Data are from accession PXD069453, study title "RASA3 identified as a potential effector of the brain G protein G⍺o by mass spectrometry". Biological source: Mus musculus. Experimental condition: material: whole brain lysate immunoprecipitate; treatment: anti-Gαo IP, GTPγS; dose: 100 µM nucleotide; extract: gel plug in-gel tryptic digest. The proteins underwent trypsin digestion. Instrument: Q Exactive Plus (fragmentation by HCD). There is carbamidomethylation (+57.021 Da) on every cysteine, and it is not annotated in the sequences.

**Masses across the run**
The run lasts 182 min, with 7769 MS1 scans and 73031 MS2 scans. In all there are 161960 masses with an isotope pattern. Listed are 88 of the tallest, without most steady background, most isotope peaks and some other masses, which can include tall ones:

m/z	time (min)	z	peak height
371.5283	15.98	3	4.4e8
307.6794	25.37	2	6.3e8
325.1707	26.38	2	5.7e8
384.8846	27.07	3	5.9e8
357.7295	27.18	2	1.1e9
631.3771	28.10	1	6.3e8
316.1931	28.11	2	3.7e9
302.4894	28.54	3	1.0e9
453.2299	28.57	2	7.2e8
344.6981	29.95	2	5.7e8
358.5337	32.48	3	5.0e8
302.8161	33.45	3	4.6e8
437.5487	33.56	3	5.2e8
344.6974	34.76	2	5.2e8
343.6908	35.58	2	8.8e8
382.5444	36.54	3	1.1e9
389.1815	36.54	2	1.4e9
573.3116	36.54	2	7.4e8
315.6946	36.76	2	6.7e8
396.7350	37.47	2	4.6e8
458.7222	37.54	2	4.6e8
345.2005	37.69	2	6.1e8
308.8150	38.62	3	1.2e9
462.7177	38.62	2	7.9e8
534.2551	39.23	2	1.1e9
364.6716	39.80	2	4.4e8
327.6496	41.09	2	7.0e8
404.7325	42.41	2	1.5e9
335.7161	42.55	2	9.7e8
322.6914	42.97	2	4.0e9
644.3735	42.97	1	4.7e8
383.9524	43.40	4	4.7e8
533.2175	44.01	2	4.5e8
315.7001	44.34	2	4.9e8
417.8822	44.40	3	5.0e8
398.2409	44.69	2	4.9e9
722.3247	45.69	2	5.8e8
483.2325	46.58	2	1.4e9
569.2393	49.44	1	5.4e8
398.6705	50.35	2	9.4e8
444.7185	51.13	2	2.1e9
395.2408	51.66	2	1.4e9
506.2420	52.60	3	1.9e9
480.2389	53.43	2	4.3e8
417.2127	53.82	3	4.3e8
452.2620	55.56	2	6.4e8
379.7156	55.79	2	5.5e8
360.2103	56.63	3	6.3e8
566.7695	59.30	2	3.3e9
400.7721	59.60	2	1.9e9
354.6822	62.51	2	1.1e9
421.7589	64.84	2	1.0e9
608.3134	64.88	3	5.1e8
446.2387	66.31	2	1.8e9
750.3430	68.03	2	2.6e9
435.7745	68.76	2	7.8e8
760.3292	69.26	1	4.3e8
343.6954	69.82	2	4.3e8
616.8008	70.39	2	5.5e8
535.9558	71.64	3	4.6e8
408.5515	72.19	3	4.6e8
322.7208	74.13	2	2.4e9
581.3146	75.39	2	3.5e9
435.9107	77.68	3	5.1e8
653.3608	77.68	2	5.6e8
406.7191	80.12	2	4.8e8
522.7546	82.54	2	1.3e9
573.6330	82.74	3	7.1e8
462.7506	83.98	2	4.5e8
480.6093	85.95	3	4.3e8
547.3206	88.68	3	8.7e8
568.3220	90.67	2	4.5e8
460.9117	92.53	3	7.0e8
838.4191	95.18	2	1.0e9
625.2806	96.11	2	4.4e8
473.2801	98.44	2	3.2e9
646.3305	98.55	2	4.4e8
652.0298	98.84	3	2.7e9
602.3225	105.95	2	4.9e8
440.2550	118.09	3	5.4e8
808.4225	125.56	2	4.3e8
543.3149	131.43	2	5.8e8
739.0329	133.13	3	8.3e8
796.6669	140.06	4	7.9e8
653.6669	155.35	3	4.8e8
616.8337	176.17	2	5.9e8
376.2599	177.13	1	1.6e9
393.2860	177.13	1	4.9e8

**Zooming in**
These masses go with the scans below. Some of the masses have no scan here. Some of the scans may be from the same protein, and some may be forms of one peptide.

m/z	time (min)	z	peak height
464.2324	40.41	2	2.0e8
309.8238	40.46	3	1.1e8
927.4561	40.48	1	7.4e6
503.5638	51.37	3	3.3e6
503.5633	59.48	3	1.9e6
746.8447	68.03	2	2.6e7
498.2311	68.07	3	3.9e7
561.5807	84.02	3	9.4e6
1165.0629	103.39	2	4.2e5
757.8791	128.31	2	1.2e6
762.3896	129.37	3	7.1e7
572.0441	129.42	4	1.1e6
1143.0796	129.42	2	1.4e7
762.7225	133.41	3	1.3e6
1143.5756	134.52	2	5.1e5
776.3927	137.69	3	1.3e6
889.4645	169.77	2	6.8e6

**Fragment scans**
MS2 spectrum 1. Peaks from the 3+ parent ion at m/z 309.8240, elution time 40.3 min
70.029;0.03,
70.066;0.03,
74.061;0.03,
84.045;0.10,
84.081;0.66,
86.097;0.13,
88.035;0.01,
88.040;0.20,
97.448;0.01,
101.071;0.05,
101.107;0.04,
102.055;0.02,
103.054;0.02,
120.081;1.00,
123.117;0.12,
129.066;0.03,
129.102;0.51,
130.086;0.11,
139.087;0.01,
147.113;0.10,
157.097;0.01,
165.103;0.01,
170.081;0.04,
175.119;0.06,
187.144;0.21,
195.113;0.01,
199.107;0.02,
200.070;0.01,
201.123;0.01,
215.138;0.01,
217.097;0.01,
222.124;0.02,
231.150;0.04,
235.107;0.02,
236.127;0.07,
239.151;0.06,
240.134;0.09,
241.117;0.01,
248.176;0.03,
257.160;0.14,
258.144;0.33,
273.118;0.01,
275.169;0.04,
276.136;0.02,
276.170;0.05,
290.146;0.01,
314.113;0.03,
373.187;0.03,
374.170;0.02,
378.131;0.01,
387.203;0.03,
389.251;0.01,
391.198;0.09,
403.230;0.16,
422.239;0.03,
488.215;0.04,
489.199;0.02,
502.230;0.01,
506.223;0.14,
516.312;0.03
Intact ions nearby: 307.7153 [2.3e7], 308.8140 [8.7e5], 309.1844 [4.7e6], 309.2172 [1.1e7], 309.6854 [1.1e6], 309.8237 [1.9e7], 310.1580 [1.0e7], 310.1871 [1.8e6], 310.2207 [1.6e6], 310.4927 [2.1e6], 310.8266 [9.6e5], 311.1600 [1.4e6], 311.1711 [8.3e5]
Top hit: KFDDFQK
Reliability: 0.99
Protein: Spectrin alpha chain, non-erythrocytic 1 (Sptan1, P16546)
Fragment ions:
| m/z | ion |
|---|---|
| 120.081 | Imm-F |
| 84.081 | Imm-K-17 |
| 129.102 | y1-18 |
| 258.144 | y2-17 |
| 88.040 | Imm-D |
| 506.223 | b4 |
| 257.160 | y2-18 |
| 130.086 | y1-17 |
| 147.113 | y1 |
| 84.045 | Imm-Q-17 |
| 391.198 | b3 |
| 276.170 | b2 |
| 101.071 | Imm-Q |
| 101.107 | a1 |
| 275.169 | y2 |
| 488.215 | b4-18 |
| 373.187 | b3-18 |
| 74.061 | y1^2 |
| 422.239 | y3 |
| 248.176 | a2 |
| 489.199 | b4-17 |
| 374.170 | b3-17 |
| 378.131 | internal FDD |

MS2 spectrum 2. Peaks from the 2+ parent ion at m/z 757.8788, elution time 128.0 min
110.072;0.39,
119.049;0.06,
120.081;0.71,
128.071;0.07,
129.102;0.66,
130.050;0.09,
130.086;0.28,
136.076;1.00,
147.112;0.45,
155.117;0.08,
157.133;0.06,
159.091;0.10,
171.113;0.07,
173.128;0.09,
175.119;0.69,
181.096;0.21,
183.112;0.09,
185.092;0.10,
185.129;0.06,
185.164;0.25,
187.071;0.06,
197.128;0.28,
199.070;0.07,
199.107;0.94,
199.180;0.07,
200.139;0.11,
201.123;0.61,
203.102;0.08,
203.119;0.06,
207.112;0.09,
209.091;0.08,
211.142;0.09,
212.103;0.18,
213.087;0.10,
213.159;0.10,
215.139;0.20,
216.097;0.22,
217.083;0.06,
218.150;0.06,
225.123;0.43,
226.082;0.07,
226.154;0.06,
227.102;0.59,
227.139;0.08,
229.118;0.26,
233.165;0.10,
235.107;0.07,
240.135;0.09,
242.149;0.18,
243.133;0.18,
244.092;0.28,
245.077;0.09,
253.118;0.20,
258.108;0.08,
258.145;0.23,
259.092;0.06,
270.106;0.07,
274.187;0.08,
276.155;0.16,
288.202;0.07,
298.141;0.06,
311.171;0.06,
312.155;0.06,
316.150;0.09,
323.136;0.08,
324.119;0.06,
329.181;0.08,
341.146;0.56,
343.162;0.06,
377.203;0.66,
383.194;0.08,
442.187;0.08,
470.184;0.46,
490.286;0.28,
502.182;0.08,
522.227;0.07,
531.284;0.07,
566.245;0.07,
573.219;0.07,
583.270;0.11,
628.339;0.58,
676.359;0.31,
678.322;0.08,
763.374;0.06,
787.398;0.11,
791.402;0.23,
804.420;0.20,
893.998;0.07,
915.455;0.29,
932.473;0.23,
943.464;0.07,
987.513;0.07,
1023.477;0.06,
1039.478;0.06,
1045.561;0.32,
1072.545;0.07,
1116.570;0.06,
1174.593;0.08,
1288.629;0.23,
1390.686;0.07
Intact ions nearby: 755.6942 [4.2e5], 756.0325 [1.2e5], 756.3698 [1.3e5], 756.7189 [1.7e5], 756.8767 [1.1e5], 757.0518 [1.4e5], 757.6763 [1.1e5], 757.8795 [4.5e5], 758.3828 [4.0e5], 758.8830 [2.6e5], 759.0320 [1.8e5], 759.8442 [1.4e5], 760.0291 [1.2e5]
Top hit: [Delta:H(2)C(2)]-EANELQQWITEK
Reliability: 0.90
Protein: Spectrin alpha chain, non-erythrocytic 1 (Sptan1, P16546)
Fragment ions:
| m/z | ion |
|---|---|
| 199.107 | a2 |
| 129.102 | y1-18 |
| 377.203 | y3 |
| 227.102 | b2 |
| 341.146 | b3 |
| 470.184 | b4 |
| 147.112 | y1 |
| 1045.561 | y8 |
| 676.359 | y5 |
| 915.455 | y7-17 |
| 490.286 | y4 |
| 130.086 | y1-17 |
| 1288.629 | y10 |
| 932.473 | y7 |
| 258.145 | y2-18 |
| 804.420 | y6 |
| 276.155 | y2 |
| 787.398 | y6-17 |
| 583.270 | b5 |
| 159.091 | Imm-W |
| 209.091 | b2-18 |
| 323.136 | b3-18 |
| 1174.593 | y9 |
| 128.071 | a1 |
| 566.245 | b5-17 |
| 324.119 | b3-17 |

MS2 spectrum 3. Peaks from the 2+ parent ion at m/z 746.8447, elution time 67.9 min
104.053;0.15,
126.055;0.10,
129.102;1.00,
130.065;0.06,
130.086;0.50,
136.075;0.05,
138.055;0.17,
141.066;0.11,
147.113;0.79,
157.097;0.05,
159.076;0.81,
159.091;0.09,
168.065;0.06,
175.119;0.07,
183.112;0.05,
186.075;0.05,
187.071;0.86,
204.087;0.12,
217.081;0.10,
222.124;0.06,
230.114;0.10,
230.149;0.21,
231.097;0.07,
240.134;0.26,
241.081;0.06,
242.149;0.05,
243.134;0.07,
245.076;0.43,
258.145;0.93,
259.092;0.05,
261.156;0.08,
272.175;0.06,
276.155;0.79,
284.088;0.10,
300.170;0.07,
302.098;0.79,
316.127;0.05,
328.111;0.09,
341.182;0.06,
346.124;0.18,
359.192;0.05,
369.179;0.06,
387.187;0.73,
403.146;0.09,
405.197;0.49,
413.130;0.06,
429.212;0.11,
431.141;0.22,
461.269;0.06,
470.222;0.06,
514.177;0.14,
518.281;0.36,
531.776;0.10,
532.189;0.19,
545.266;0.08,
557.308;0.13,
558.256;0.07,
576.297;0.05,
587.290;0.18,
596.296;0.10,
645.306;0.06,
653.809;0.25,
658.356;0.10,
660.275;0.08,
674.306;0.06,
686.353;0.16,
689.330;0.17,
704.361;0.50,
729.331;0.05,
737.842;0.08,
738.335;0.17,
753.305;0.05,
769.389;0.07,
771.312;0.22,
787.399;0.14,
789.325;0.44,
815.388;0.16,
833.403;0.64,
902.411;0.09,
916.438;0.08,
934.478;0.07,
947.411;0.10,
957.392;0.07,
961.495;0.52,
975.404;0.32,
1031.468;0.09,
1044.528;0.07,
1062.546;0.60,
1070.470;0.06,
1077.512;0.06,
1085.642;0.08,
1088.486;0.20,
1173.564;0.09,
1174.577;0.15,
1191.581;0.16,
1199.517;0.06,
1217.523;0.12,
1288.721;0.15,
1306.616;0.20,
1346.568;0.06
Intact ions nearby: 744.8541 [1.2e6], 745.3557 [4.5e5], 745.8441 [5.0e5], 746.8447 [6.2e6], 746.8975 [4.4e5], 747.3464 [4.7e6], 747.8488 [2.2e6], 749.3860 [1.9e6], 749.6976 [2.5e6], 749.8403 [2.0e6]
Top hit: DADETKEWIEEK
Reliability: 0.99
Protein: Spectrin alpha chain, non-erythrocytic 1 (Sptan1, P16546)
Fragment ions:
| m/z | ion |
|---|---|
| 129.102 | y1-18 |
| 258.145 | y2-18 |
| 187.071 | b2 |
| 159.076 | a2 |
| 147.113 | y1 |
| 276.155 | y2 |
| 302.098 | b3 |
| 387.187 | y3-18 |
| 833.403 | y6 |
| 1062.546 | y8 |
| 961.495 | y7 |
| 704.361 | y5 |
| 130.086 | y1-17 |
| 405.197 | y3 |
| 789.325 | b7 |
| 245.076 | internal DE |
| 518.281 | y4 |
| 975.404 | b8 |
| 653.809 | y10^2 |
| 431.141 | b4 |
| 771.312 | b7-18 |
| 230.149 | internal TK |
| 1306.616 | y10 |
| 1088.486 | b9 |
| 532.189 | b5 |
| 346.124 | internal DET |
| 587.290 | y9-18^2 |
| 689.330 | y11^2 |
| 738.335 | prec-17^2 |
| 686.353 | y5-18 |
| 815.388 | y6-18 |
| 1191.581 | y9 |
| 514.177 | b5-18 |
| 557.308 | internal KEWI |
| 1217.523 | b10 |
| 429.212 | internal EWI |
| 531.776 | y8^2 |
| 596.296 | y9^2 |
| 284.088 | b3-18 |
| 947.411 | a8 |
| 217.081 | internal DE-28 |
| 403.146 | a4 |
| 159.091 | Imm-W |
| 328.111 | internal DET-18 |
| 737.842 | prec-18^2 |
| 231.097 | internal ET |
| 243.134 | internal IE |
| 957.392 | b8-18 |
| 300.170 | internal WI |
| 1044.528 | y8-18 |
| 558.256 | internal EWIE |
| 241.081 | internal EE-18 |
| 341.182 | internal ETK-18 |
| 1070.470 | b9-18 |
| 413.130 | b4-18 |
| 1346.568 | b11 |
| 272.175 | internal WI-28 |
| 1199.517 | b10-18 |
| 259.092 | internal EE |
| 316.127 | internal EW |
| 359.192 | internal ETK |

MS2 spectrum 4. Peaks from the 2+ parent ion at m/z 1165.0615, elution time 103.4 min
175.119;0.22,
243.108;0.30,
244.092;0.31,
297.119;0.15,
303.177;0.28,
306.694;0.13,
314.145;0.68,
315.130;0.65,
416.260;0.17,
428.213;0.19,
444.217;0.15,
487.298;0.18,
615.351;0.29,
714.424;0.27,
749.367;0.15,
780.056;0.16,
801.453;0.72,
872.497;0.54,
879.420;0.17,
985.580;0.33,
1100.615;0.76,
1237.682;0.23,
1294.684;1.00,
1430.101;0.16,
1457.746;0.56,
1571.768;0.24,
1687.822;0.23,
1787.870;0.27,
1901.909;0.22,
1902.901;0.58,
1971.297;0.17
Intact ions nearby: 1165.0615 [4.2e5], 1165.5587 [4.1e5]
Top hit: NQ[Deamidated]ALNTDNYGHDLASVQALQR
Reliability: 0.45
Other contenders: N[Deamidated]QALNTDNYGHDLASVQALQR (prob. 0.45); NQALN[Deamidated]TDNYGHDLASVQALQR (prob. 0.05)
Protein: Spectrin alpha chain, non-erythrocytic 1 (Sptan1, P16546)
Fragment ions, assuming the first:
| m/z | ion |
|---|---|
| 1294.684 | y12 |
| 1100.615 | y10 |
| 801.453 | y7 |
| 315.130 | b3 |
| 1457.746 | y13 |
| 872.497 | y8 |
| 985.580 | y9 |
| 244.092 | b2 |
| 615.351 | y5 |
| 303.177 | y2 |
| 714.424 | y6 |
| 1787.870 | y16 |
| 1571.768 | y14 |
| 1237.682 | y11 |
| 1901.909 | y17 |
| 175.119 | y1 |
| 428.213 | b4 |
| 487.298 | y4 |
| 416.260 | y3 |
| 297.119 | b3-18 |

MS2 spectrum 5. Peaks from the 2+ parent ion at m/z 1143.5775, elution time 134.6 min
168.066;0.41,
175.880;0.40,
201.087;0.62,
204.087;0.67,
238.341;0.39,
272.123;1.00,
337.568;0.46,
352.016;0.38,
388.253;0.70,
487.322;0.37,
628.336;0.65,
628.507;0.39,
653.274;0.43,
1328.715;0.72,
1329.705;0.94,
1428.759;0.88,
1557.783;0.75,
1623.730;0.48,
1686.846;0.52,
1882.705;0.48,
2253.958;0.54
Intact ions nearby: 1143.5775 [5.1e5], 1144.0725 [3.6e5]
Top hit: EAALTNEEVGADLEQ[Deamidated]VEVLQK
Reliability: 0.70
Other contenders: EAALTNEEVGADLEQVEVLQK via the M+1 peak (prob. 0.10)
Protein: Spectrin alpha chain, non-erythrocytic 1 (Sptan1, P16546), if the peptide is right
Fragment ions, assuming the first:
| m/z | ion |
|---|---|
| 272.123 | b3 |
| 1329.705 | y12 |
| 1428.759 | y13 |
| 1557.783 | y14 |
| 388.253 | y3 |
| 201.087 | b2 |
| 1686.846 | y15 |
| 487.322 | y4 |

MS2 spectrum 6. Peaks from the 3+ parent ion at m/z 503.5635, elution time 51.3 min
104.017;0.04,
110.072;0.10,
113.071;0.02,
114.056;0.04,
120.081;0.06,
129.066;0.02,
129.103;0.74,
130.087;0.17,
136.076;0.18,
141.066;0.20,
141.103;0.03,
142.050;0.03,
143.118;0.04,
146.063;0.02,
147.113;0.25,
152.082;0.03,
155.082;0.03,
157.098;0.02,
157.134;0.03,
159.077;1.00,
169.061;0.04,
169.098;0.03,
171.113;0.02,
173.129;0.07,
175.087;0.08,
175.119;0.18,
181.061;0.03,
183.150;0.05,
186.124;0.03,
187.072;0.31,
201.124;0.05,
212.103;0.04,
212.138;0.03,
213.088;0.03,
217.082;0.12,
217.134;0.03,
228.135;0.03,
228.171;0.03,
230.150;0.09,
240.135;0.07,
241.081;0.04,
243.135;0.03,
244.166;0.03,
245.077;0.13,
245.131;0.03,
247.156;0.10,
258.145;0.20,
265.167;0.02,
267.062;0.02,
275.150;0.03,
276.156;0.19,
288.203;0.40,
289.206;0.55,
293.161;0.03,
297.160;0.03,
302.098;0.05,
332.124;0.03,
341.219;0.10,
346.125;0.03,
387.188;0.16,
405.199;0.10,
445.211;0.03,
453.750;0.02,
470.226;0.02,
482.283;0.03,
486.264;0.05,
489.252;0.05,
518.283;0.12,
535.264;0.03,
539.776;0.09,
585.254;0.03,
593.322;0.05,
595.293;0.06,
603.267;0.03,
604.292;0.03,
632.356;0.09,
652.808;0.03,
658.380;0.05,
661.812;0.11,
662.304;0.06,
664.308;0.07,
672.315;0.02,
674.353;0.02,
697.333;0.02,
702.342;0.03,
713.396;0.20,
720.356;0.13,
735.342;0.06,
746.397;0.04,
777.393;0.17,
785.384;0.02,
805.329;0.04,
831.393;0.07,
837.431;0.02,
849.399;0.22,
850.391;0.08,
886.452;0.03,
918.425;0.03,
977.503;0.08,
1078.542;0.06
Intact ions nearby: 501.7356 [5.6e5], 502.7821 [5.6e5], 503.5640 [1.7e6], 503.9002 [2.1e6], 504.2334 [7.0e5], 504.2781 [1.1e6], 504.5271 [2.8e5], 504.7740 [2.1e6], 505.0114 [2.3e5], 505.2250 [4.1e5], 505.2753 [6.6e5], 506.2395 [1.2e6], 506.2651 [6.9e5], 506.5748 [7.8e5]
Relative to scan 3, the neutral mass is about 15.99 Da heavier. Shared peaks include that scan's b2, b3, y1, y2, y3 and y4. Shifted by that mass, divided by the ion's charge: that scan's y5 to 720.356, y6 to 849.399, y7 to 977.503, y8 to 1078.542, y8^2 to 539.776.
Top hit: DADETKEW[Oxidation]IEEK
Reliability: 0.75
Protein: Spectrin alpha chain, non-erythrocytic 1 (Sptan1, P16546), if the peptide is right
Fragment ions:
| m/z | ion |
|---|---|
| 159.077 | a2 |
| 129.103 | y1-18 |
| 187.072 | b2 |
| 147.113 | y1 |
| 849.399 | y6 |
| 258.145 | y2-18 |
| 276.156 | y2 |
| 130.087 | y1-17 |
| 387.188 | y3-18 |
| 720.356 | y5 |
| 518.283 | y4 |
| 661.812 | y10^2 |
| 405.199 | y3 |
| 539.776 | y8^2 |
| 977.503 | y7 |
| 831.393 | y6-18 |
| 595.293 | y9-18^2 |
| 1078.542 | y8 |
| 302.098 | b3 |
| 489.252 | y7^2 |
| 169.061 | b2-18 |
| 604.292 | y9^2 |
| 702.342 | y5-18 |
| 346.125 | internal DET |
| 652.808 | y10-18^2 |
| 445.211 | internal EW[Oxidation]I |
| 697.333 | y11^2 |

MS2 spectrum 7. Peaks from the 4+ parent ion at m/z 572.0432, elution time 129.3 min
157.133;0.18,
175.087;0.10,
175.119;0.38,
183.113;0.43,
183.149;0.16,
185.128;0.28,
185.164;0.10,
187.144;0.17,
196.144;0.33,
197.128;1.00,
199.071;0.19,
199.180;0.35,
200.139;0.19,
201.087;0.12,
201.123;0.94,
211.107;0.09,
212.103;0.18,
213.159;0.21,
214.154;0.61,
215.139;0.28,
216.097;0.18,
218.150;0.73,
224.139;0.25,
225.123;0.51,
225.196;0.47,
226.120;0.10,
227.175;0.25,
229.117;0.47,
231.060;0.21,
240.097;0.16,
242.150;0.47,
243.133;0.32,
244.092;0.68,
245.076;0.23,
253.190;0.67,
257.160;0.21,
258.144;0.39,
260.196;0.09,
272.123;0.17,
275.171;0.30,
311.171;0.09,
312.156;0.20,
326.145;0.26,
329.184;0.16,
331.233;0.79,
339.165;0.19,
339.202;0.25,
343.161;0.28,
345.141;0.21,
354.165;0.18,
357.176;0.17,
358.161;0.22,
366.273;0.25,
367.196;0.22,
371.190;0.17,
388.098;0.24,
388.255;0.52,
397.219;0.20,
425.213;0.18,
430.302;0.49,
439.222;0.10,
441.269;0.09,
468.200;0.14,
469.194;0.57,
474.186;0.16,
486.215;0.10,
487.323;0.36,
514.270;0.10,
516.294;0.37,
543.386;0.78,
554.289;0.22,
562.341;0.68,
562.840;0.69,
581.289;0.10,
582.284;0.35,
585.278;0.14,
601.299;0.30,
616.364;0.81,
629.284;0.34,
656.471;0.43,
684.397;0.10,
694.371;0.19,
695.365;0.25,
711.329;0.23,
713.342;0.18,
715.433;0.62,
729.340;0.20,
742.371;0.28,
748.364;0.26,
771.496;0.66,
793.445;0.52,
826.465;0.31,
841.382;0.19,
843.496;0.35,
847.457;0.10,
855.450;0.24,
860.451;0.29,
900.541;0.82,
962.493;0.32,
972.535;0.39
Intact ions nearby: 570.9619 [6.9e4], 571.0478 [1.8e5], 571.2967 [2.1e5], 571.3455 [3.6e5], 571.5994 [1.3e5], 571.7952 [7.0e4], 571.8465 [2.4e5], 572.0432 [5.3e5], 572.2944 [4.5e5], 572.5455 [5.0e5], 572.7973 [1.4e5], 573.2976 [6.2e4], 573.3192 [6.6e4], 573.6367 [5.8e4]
Top hit: EAALTNEEVGADLEQVEVLQK
Reliability: 0.99
Protein: Spectrin alpha chain, non-erythrocytic 1 (Sptan1, P16546)
Fragment ions:
| m/z | ion |
|---|---|
| 616.364 | y5 |
| 715.433 | y6 |
| 388.255 | y3 |
| 258.144 | y2-17 |
| 972.535 | y8 |
| 487.323 | y4 |
| 843.496 | y7 |
| 582.284 | b6-18 |
| 826.465 | y7-17 |
| 275.171 | y2 |
| 711.329 | b7-18 |
| 367.196 | b4-18 |
| 257.160 | y2-18 |
| 729.340 | b7 |
| 272.123 | b3 |
| 201.087 | b2 |

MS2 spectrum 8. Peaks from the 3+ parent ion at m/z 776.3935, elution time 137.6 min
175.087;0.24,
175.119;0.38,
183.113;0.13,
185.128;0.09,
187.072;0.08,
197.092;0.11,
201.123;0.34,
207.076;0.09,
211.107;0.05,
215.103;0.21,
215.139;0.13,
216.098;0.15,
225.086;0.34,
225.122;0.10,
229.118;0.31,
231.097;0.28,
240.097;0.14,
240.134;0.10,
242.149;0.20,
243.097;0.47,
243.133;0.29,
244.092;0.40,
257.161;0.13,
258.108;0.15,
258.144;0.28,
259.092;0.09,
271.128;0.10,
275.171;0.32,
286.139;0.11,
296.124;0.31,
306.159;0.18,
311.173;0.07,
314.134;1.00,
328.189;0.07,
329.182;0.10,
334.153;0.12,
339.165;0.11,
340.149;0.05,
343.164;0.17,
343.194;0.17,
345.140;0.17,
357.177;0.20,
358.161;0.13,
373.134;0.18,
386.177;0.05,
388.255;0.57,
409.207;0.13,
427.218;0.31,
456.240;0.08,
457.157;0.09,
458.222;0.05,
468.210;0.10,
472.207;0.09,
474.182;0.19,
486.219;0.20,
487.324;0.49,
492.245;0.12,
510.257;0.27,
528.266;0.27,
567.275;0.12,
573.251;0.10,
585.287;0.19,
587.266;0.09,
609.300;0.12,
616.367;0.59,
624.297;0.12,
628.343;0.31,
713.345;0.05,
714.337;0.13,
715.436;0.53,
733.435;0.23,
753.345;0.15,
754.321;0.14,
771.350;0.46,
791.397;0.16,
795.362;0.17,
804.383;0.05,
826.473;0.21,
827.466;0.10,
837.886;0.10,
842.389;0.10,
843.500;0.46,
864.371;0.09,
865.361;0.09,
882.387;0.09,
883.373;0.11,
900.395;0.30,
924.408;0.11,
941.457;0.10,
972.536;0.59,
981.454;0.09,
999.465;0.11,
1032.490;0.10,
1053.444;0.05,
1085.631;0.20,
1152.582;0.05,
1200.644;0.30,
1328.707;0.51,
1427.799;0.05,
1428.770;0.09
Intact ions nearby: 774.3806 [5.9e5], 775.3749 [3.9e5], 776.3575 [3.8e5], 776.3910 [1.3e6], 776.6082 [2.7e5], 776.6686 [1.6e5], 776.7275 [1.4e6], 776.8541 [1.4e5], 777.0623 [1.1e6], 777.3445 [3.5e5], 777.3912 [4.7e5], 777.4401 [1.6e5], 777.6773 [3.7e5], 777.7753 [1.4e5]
Compared with scan 7, this peptide measures about 42.01 Da heavier. The peaks in common include that scan's y2, y3, y4, y5, y6, y7 and y8. Moved by the same mass: scan 7's b2 to 243.097, b3 to 314.134, b7 to 771.350.
Top hit: [Acetyl]-EAALTNEEVGADLEQVEVLQK
Reliability: 0.55
Protein: Spectrin alpha chain, non-erythrocytic 1 (Sptan1, P16546), if the peptide is right
Fragment ions:
| m/z | ion |
|---|---|
| 314.134 | b3 |
| 616.367 | y5 |
| 972.536 | y8 |
| 388.255 | y3 |
| 715.436 | y6 |
| 1328.707 | y12 |
| 487.324 | y4 |
| 243.097 | b2 |
| 843.500 | y7 |
| 771.350 | b7 |
| 244.092 | internal NE |
| 225.086 | b2-18 |
| 201.123 | internal EV-28 |
| 275.171 | y2 |
| 296.124 | b3-18 |
| 229.118 | internal EV |
| 427.218 | b4 |
| 900.395 | b8 |
| 1200.644 | y10 |
| 243.133 | internal LE |
| 231.097 | internal EE-28 |
| 258.144 | y2-17 |
| 528.266 | b5 |
| 510.257 | b5-18 |
| 826.473 | y7-17 |
| 215.103 | a2 |
| 486.219 | internal DLEQ |
| 357.177 | internal EQV |
| 242.149 | internal LQ |
| 474.182 | internal TNEE |
| 373.134 | internal NEE |
| 343.164 | internal VGAD |
| 345.140 | internal TNE |
| 753.345 | b7-18 |
| 258.108 | internal EQ |
| 216.098 | internal TN |
| 240.097 | internal EQ-18 |
| 754.321 | b7-17 |
| 257.161 | y2-18 |
| 409.207 | b4-18 |
| 215.139 | internal LT |
| 358.161 | internal EEV |
| 624.297 | b6-18 |
| 339.165 | internal EQV-18 |
| 286.139 | a3 |
| 999.465 | b9 |
| 883.373 | b8-17 |
| 225.122 | internal LE-18 |
| 329.182 | internal LTN |
| 259.092 | internal EE |
| 185.128 | internal AL |
| 472.207 | internal NEEV |
| 981.454 | b9-18 |
| 882.387 | b8-18 |
| 187.072 | internal AD |
| 328.189 | internal VEV |
| 311.173 | internal LTN-18 |
| 211.107 | internal EV-18 |
| 458.222 | internal LTNE |
| 340.149 | internal EEV-18 |

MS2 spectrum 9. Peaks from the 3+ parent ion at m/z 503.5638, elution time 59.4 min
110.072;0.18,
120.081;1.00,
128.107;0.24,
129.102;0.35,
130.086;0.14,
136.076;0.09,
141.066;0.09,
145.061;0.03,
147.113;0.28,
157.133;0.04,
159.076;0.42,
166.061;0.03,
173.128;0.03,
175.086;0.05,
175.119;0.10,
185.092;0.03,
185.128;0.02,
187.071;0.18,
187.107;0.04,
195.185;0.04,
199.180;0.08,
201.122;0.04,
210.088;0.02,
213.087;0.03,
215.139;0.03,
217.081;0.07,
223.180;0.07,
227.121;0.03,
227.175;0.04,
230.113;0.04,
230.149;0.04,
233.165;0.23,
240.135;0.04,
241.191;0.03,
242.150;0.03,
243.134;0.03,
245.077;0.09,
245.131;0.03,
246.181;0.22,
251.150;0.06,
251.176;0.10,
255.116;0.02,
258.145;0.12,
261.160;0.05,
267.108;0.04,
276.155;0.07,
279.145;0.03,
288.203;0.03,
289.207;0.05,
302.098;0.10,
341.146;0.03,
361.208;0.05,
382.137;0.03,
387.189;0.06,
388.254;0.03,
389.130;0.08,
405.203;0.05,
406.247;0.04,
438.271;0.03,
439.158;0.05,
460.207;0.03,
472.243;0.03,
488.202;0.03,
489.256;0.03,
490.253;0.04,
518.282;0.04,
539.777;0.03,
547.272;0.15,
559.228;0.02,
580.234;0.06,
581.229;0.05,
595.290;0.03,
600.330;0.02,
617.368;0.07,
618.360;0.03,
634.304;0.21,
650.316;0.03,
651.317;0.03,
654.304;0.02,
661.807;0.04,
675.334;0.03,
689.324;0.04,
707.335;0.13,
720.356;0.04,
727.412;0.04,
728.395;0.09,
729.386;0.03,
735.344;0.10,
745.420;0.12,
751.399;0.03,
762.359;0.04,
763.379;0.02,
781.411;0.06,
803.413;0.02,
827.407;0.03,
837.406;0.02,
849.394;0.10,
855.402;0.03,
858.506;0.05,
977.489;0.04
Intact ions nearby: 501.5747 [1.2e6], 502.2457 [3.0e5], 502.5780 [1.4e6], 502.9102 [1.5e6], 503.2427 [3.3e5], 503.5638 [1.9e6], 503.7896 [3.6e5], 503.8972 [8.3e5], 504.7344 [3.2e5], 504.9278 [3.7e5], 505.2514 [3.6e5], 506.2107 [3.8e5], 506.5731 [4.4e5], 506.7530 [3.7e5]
Relative to scan 3, this peptide measures about 15.99 Da heavier. Shared peaks include that scan's b2, b3, y1, y2 and y4. Shifted by that mass, divided by the ion's charge: scan 3's y5 to 720.356, y6 to 849.394, y7 to 977.489, y8^2 to 539.777, y10^2 to 661.807.
Top hit: DADETKEW[Oxidation]IEEK
Reliability: 0.75
Protein: Spectrin alpha chain, non-erythrocytic 1 (Sptan1, P16546), if the peptide is right
Fragment ions:
| m/z | ion |
|---|---|
| 159.076 | a2 |
| 129.102 | y1-18 |
| 147.113 | y1 |
| 187.071 | b2 |
| 130.086 | y1-17 |
| 258.145 | y2-18 |
| 849.394 | y6 |
| 302.098 | b3 |
| 276.155 | y2 |
| 387.189 | y3-18 |
| 661.807 | y10^2 |
| 977.489 | y7 |
| 720.356 | y5 |
| 518.282 | y4 |
| 539.777 | y8^2 |
| 595.290 | y9-18^2 |
| 489.256 | y7^2 |

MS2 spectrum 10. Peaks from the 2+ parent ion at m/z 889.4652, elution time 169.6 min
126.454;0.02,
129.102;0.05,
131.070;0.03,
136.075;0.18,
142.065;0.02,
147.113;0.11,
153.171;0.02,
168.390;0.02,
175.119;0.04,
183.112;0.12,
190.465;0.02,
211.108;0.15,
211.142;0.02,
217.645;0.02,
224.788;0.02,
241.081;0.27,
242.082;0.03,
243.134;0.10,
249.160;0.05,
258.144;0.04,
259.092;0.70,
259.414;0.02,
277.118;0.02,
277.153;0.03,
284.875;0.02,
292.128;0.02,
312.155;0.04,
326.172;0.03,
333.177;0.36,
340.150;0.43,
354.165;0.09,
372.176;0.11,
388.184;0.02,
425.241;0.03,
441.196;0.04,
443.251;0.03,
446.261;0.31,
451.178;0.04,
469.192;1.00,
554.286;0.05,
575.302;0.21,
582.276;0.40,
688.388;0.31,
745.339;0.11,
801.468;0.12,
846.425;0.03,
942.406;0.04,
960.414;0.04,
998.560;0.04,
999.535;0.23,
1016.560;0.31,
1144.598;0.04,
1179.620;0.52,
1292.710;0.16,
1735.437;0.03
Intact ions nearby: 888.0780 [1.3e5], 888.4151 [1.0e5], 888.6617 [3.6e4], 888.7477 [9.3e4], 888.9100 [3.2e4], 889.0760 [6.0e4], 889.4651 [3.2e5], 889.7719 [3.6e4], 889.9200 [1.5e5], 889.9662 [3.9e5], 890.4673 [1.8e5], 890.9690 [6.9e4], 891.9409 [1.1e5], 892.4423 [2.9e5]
Top hit: QVEELYQSLLELGEK
Reliability: 0.99
Protein: Spectrin alpha chain, non-erythrocytic 1 (Sptan1, P16546)
Fragment ions:
| m/z | ion |
|---|---|
| 469.192 | b4-17 |
| 259.092 | internal EE |
| 1179.620 | y10 |
| 340.150 | b3-17 |
| 582.276 | b5-17 |
| 333.177 | y3 |
| 446.261 | y4 |
| 688.388 | y6 |
| 1016.560 | y9 |
| 241.081 | internal EE-18 |
| 999.535 | y9-17 |
| 575.302 | y5 |
| 136.075 | Imm-Y |
| 1292.710 | y11 |
| 211.108 | b2-17 |
| 801.468 | y7 |
| 745.339 | b6-17 |
| 372.176 | internal EEL |
| 147.113 | y1 |
| 243.134 | internal EL |
| 354.165 | internal EEL-18 |
| 249.160 | internal LY-28 |
| 129.102 | y1-18 |
| 258.144 | y2-18 |
| 998.560 | y9-18 |
| 443.251 | internal SLLE |
| 277.153 | internal LY |
| 242.082 | internal EE-18 iso1 |
| 292.128 | internal YQ |

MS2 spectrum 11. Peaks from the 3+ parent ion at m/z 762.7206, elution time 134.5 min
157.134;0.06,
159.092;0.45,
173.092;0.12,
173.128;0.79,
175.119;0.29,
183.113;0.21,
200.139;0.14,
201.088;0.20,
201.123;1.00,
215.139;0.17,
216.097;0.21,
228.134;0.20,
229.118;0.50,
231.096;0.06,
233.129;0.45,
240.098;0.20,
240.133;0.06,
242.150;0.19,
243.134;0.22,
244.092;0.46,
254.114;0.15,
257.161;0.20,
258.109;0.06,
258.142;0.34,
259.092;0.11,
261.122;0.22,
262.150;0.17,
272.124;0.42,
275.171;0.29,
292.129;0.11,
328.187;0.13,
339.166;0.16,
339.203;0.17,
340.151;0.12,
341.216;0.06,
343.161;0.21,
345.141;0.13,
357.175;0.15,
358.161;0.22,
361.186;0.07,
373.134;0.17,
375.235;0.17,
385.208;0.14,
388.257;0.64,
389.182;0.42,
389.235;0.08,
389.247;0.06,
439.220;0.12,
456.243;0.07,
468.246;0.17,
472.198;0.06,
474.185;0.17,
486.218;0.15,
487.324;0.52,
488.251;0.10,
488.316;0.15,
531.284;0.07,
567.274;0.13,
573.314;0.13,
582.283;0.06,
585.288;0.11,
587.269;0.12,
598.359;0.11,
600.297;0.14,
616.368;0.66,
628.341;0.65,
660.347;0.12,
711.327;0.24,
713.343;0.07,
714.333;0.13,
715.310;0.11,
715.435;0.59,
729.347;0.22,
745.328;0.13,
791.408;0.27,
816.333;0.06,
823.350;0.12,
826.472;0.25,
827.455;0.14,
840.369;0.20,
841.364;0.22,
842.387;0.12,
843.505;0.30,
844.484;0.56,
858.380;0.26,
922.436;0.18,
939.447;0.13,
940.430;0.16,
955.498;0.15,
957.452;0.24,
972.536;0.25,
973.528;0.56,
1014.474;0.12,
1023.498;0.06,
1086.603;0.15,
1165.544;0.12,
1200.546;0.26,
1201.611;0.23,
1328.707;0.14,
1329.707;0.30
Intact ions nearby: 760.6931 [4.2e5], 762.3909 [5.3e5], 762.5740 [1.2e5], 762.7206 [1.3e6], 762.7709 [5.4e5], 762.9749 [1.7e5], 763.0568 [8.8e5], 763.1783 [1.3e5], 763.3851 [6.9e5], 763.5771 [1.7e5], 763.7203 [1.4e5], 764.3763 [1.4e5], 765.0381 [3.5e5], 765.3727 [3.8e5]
Compared with scan 7, the neutral mass is about 1.00 Da heavier. Recurring here: scan 7's b2, b3, b7, y2, y3, y4, y5 and y6. Moved by the same mass: that scan's y7 to 844.484, y8 to 973.528.
Top hit: EAALTNEEVGADLEQ[Deamidated]VEVLQK
Reliability: 0.80
Other contenders: EAALTNEEVGADLEQVEVLQK via the M+1 peak (prob. 0.20)
Protein: Spectrin alpha chain, non-erythrocytic 1 (Sptan1, P16546)
Fragment ions, assuming the first:
| m/z | ion |
|---|---|
| 201.123 | internal EV-28 |
| 616.368 | y5 |
| 388.257 | y3 |
| 715.435 | y6 |
| 844.484 | y7 |
| 973.528 | y8 |
| 487.324 | y4 |
| 229.118 | internal EV |
| 244.092 | internal NE |
| 272.124 | b3 |
| 258.142 | y2-17 |
| 1329.707 | y12 |
| 275.171 | y2 |
| 858.380 | b8 |
| 1200.546 | b12 |
| 826.472 | y7-18 |
| 711.327 | b7-18 |
| 957.452 | b9 |
| 243.134 | internal LE |
| 729.347 | b7 |
| 358.161 | internal EEV |
| 841.364 | b8-17 |
| 343.161 | internal VGAD |
| 216.097 | internal TN |
| 257.161 | y2-18 |
| 840.369 | b8-18 |
| 228.134 | internal VGA |
| 201.088 | b2 |
| 242.150 | internal LQ |
| 474.185 | internal TNEE |
| 373.134 | internal NEE |
| 215.139 | internal LT |
| 468.246 | b5-18 |
| 940.430 | b9-17 |
| 254.114 | b3-18 |
| 357.175 | internal EVGA |
| 1086.603 | y9 |
| 955.498 | y8-18 |
| 600.297 | b6 |
| 827.455 | y7-17 |
| 385.208 | b4 |
| 328.187 | internal VEV |
| 345.141 | internal TNE |
| 939.447 | b9-18 |
| 340.151 | internal EEV-18 |
| 1014.474 | b10 |
| 173.092 | a2 |
| 259.092 | internal EE |
| 598.359 | y5-18 |
| 231.096 | internal EE-28 |
| 582.283 | b6-18 |
| 341.216 | internal VLQ |

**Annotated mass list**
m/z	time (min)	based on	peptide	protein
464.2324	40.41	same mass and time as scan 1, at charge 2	KFDDFQK	Sptan1
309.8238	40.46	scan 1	KFDDFQK	Sptan1
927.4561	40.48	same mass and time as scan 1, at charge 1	KFDDFQK	Sptan1
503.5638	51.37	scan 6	DADETKEW[Oxidation]IEEK (uncertain)	Sptan1, if the peptide is right
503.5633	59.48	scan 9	DADETKEW[Oxidation]IEEK (uncertain)	Sptan1, if the peptide is right
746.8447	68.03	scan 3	DADETKEWIEEK	Sptan1
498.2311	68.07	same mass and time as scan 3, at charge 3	DADETKEWIEEK	Sptan1
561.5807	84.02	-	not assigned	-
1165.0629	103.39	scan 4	NQ[Deamidated]ALNTDNYGHDLASVQALQR (site uncertain)	Sptan1
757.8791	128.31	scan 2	[Delta:H(2)C(2)]-EANELQQWITEK	Sptan1
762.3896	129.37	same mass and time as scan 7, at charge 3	EAALTNEEVGADLEQVEVLQK	Sptan1
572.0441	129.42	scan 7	EAALTNEEVGADLEQVEVLQK	Sptan1
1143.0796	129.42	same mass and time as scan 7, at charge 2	EAALTNEEVGADLEQVEVLQK	Sptan1
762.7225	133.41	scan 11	EAALTNEEVGADLEQ[Deamidated]VEVLQK (uncertain)	Sptan1
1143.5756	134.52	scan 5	EAALTNEEVGADLEQ[Deamidated]VEVLQK (uncertain)	Sptan1, if the peptide is right
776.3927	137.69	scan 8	[Acetyl]-EAALTNEEVGADLEQVEVLQK (uncertain)	Sptan1, if the peptide is right
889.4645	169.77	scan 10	QVEELYQSLLELGEK	Sptan1

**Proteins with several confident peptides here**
- Scans 1, 2, 3, 4, 7, 10 and 11: 6 peptides of Spectrin alpha chain, non-erythrocytic 1 (Sptan1, P16546). These scans cover residues 1068-1082, 1099-1138 and 1241-1273 of its 2472 residues. Scans 5, 6, 8 and 9 may belong here too.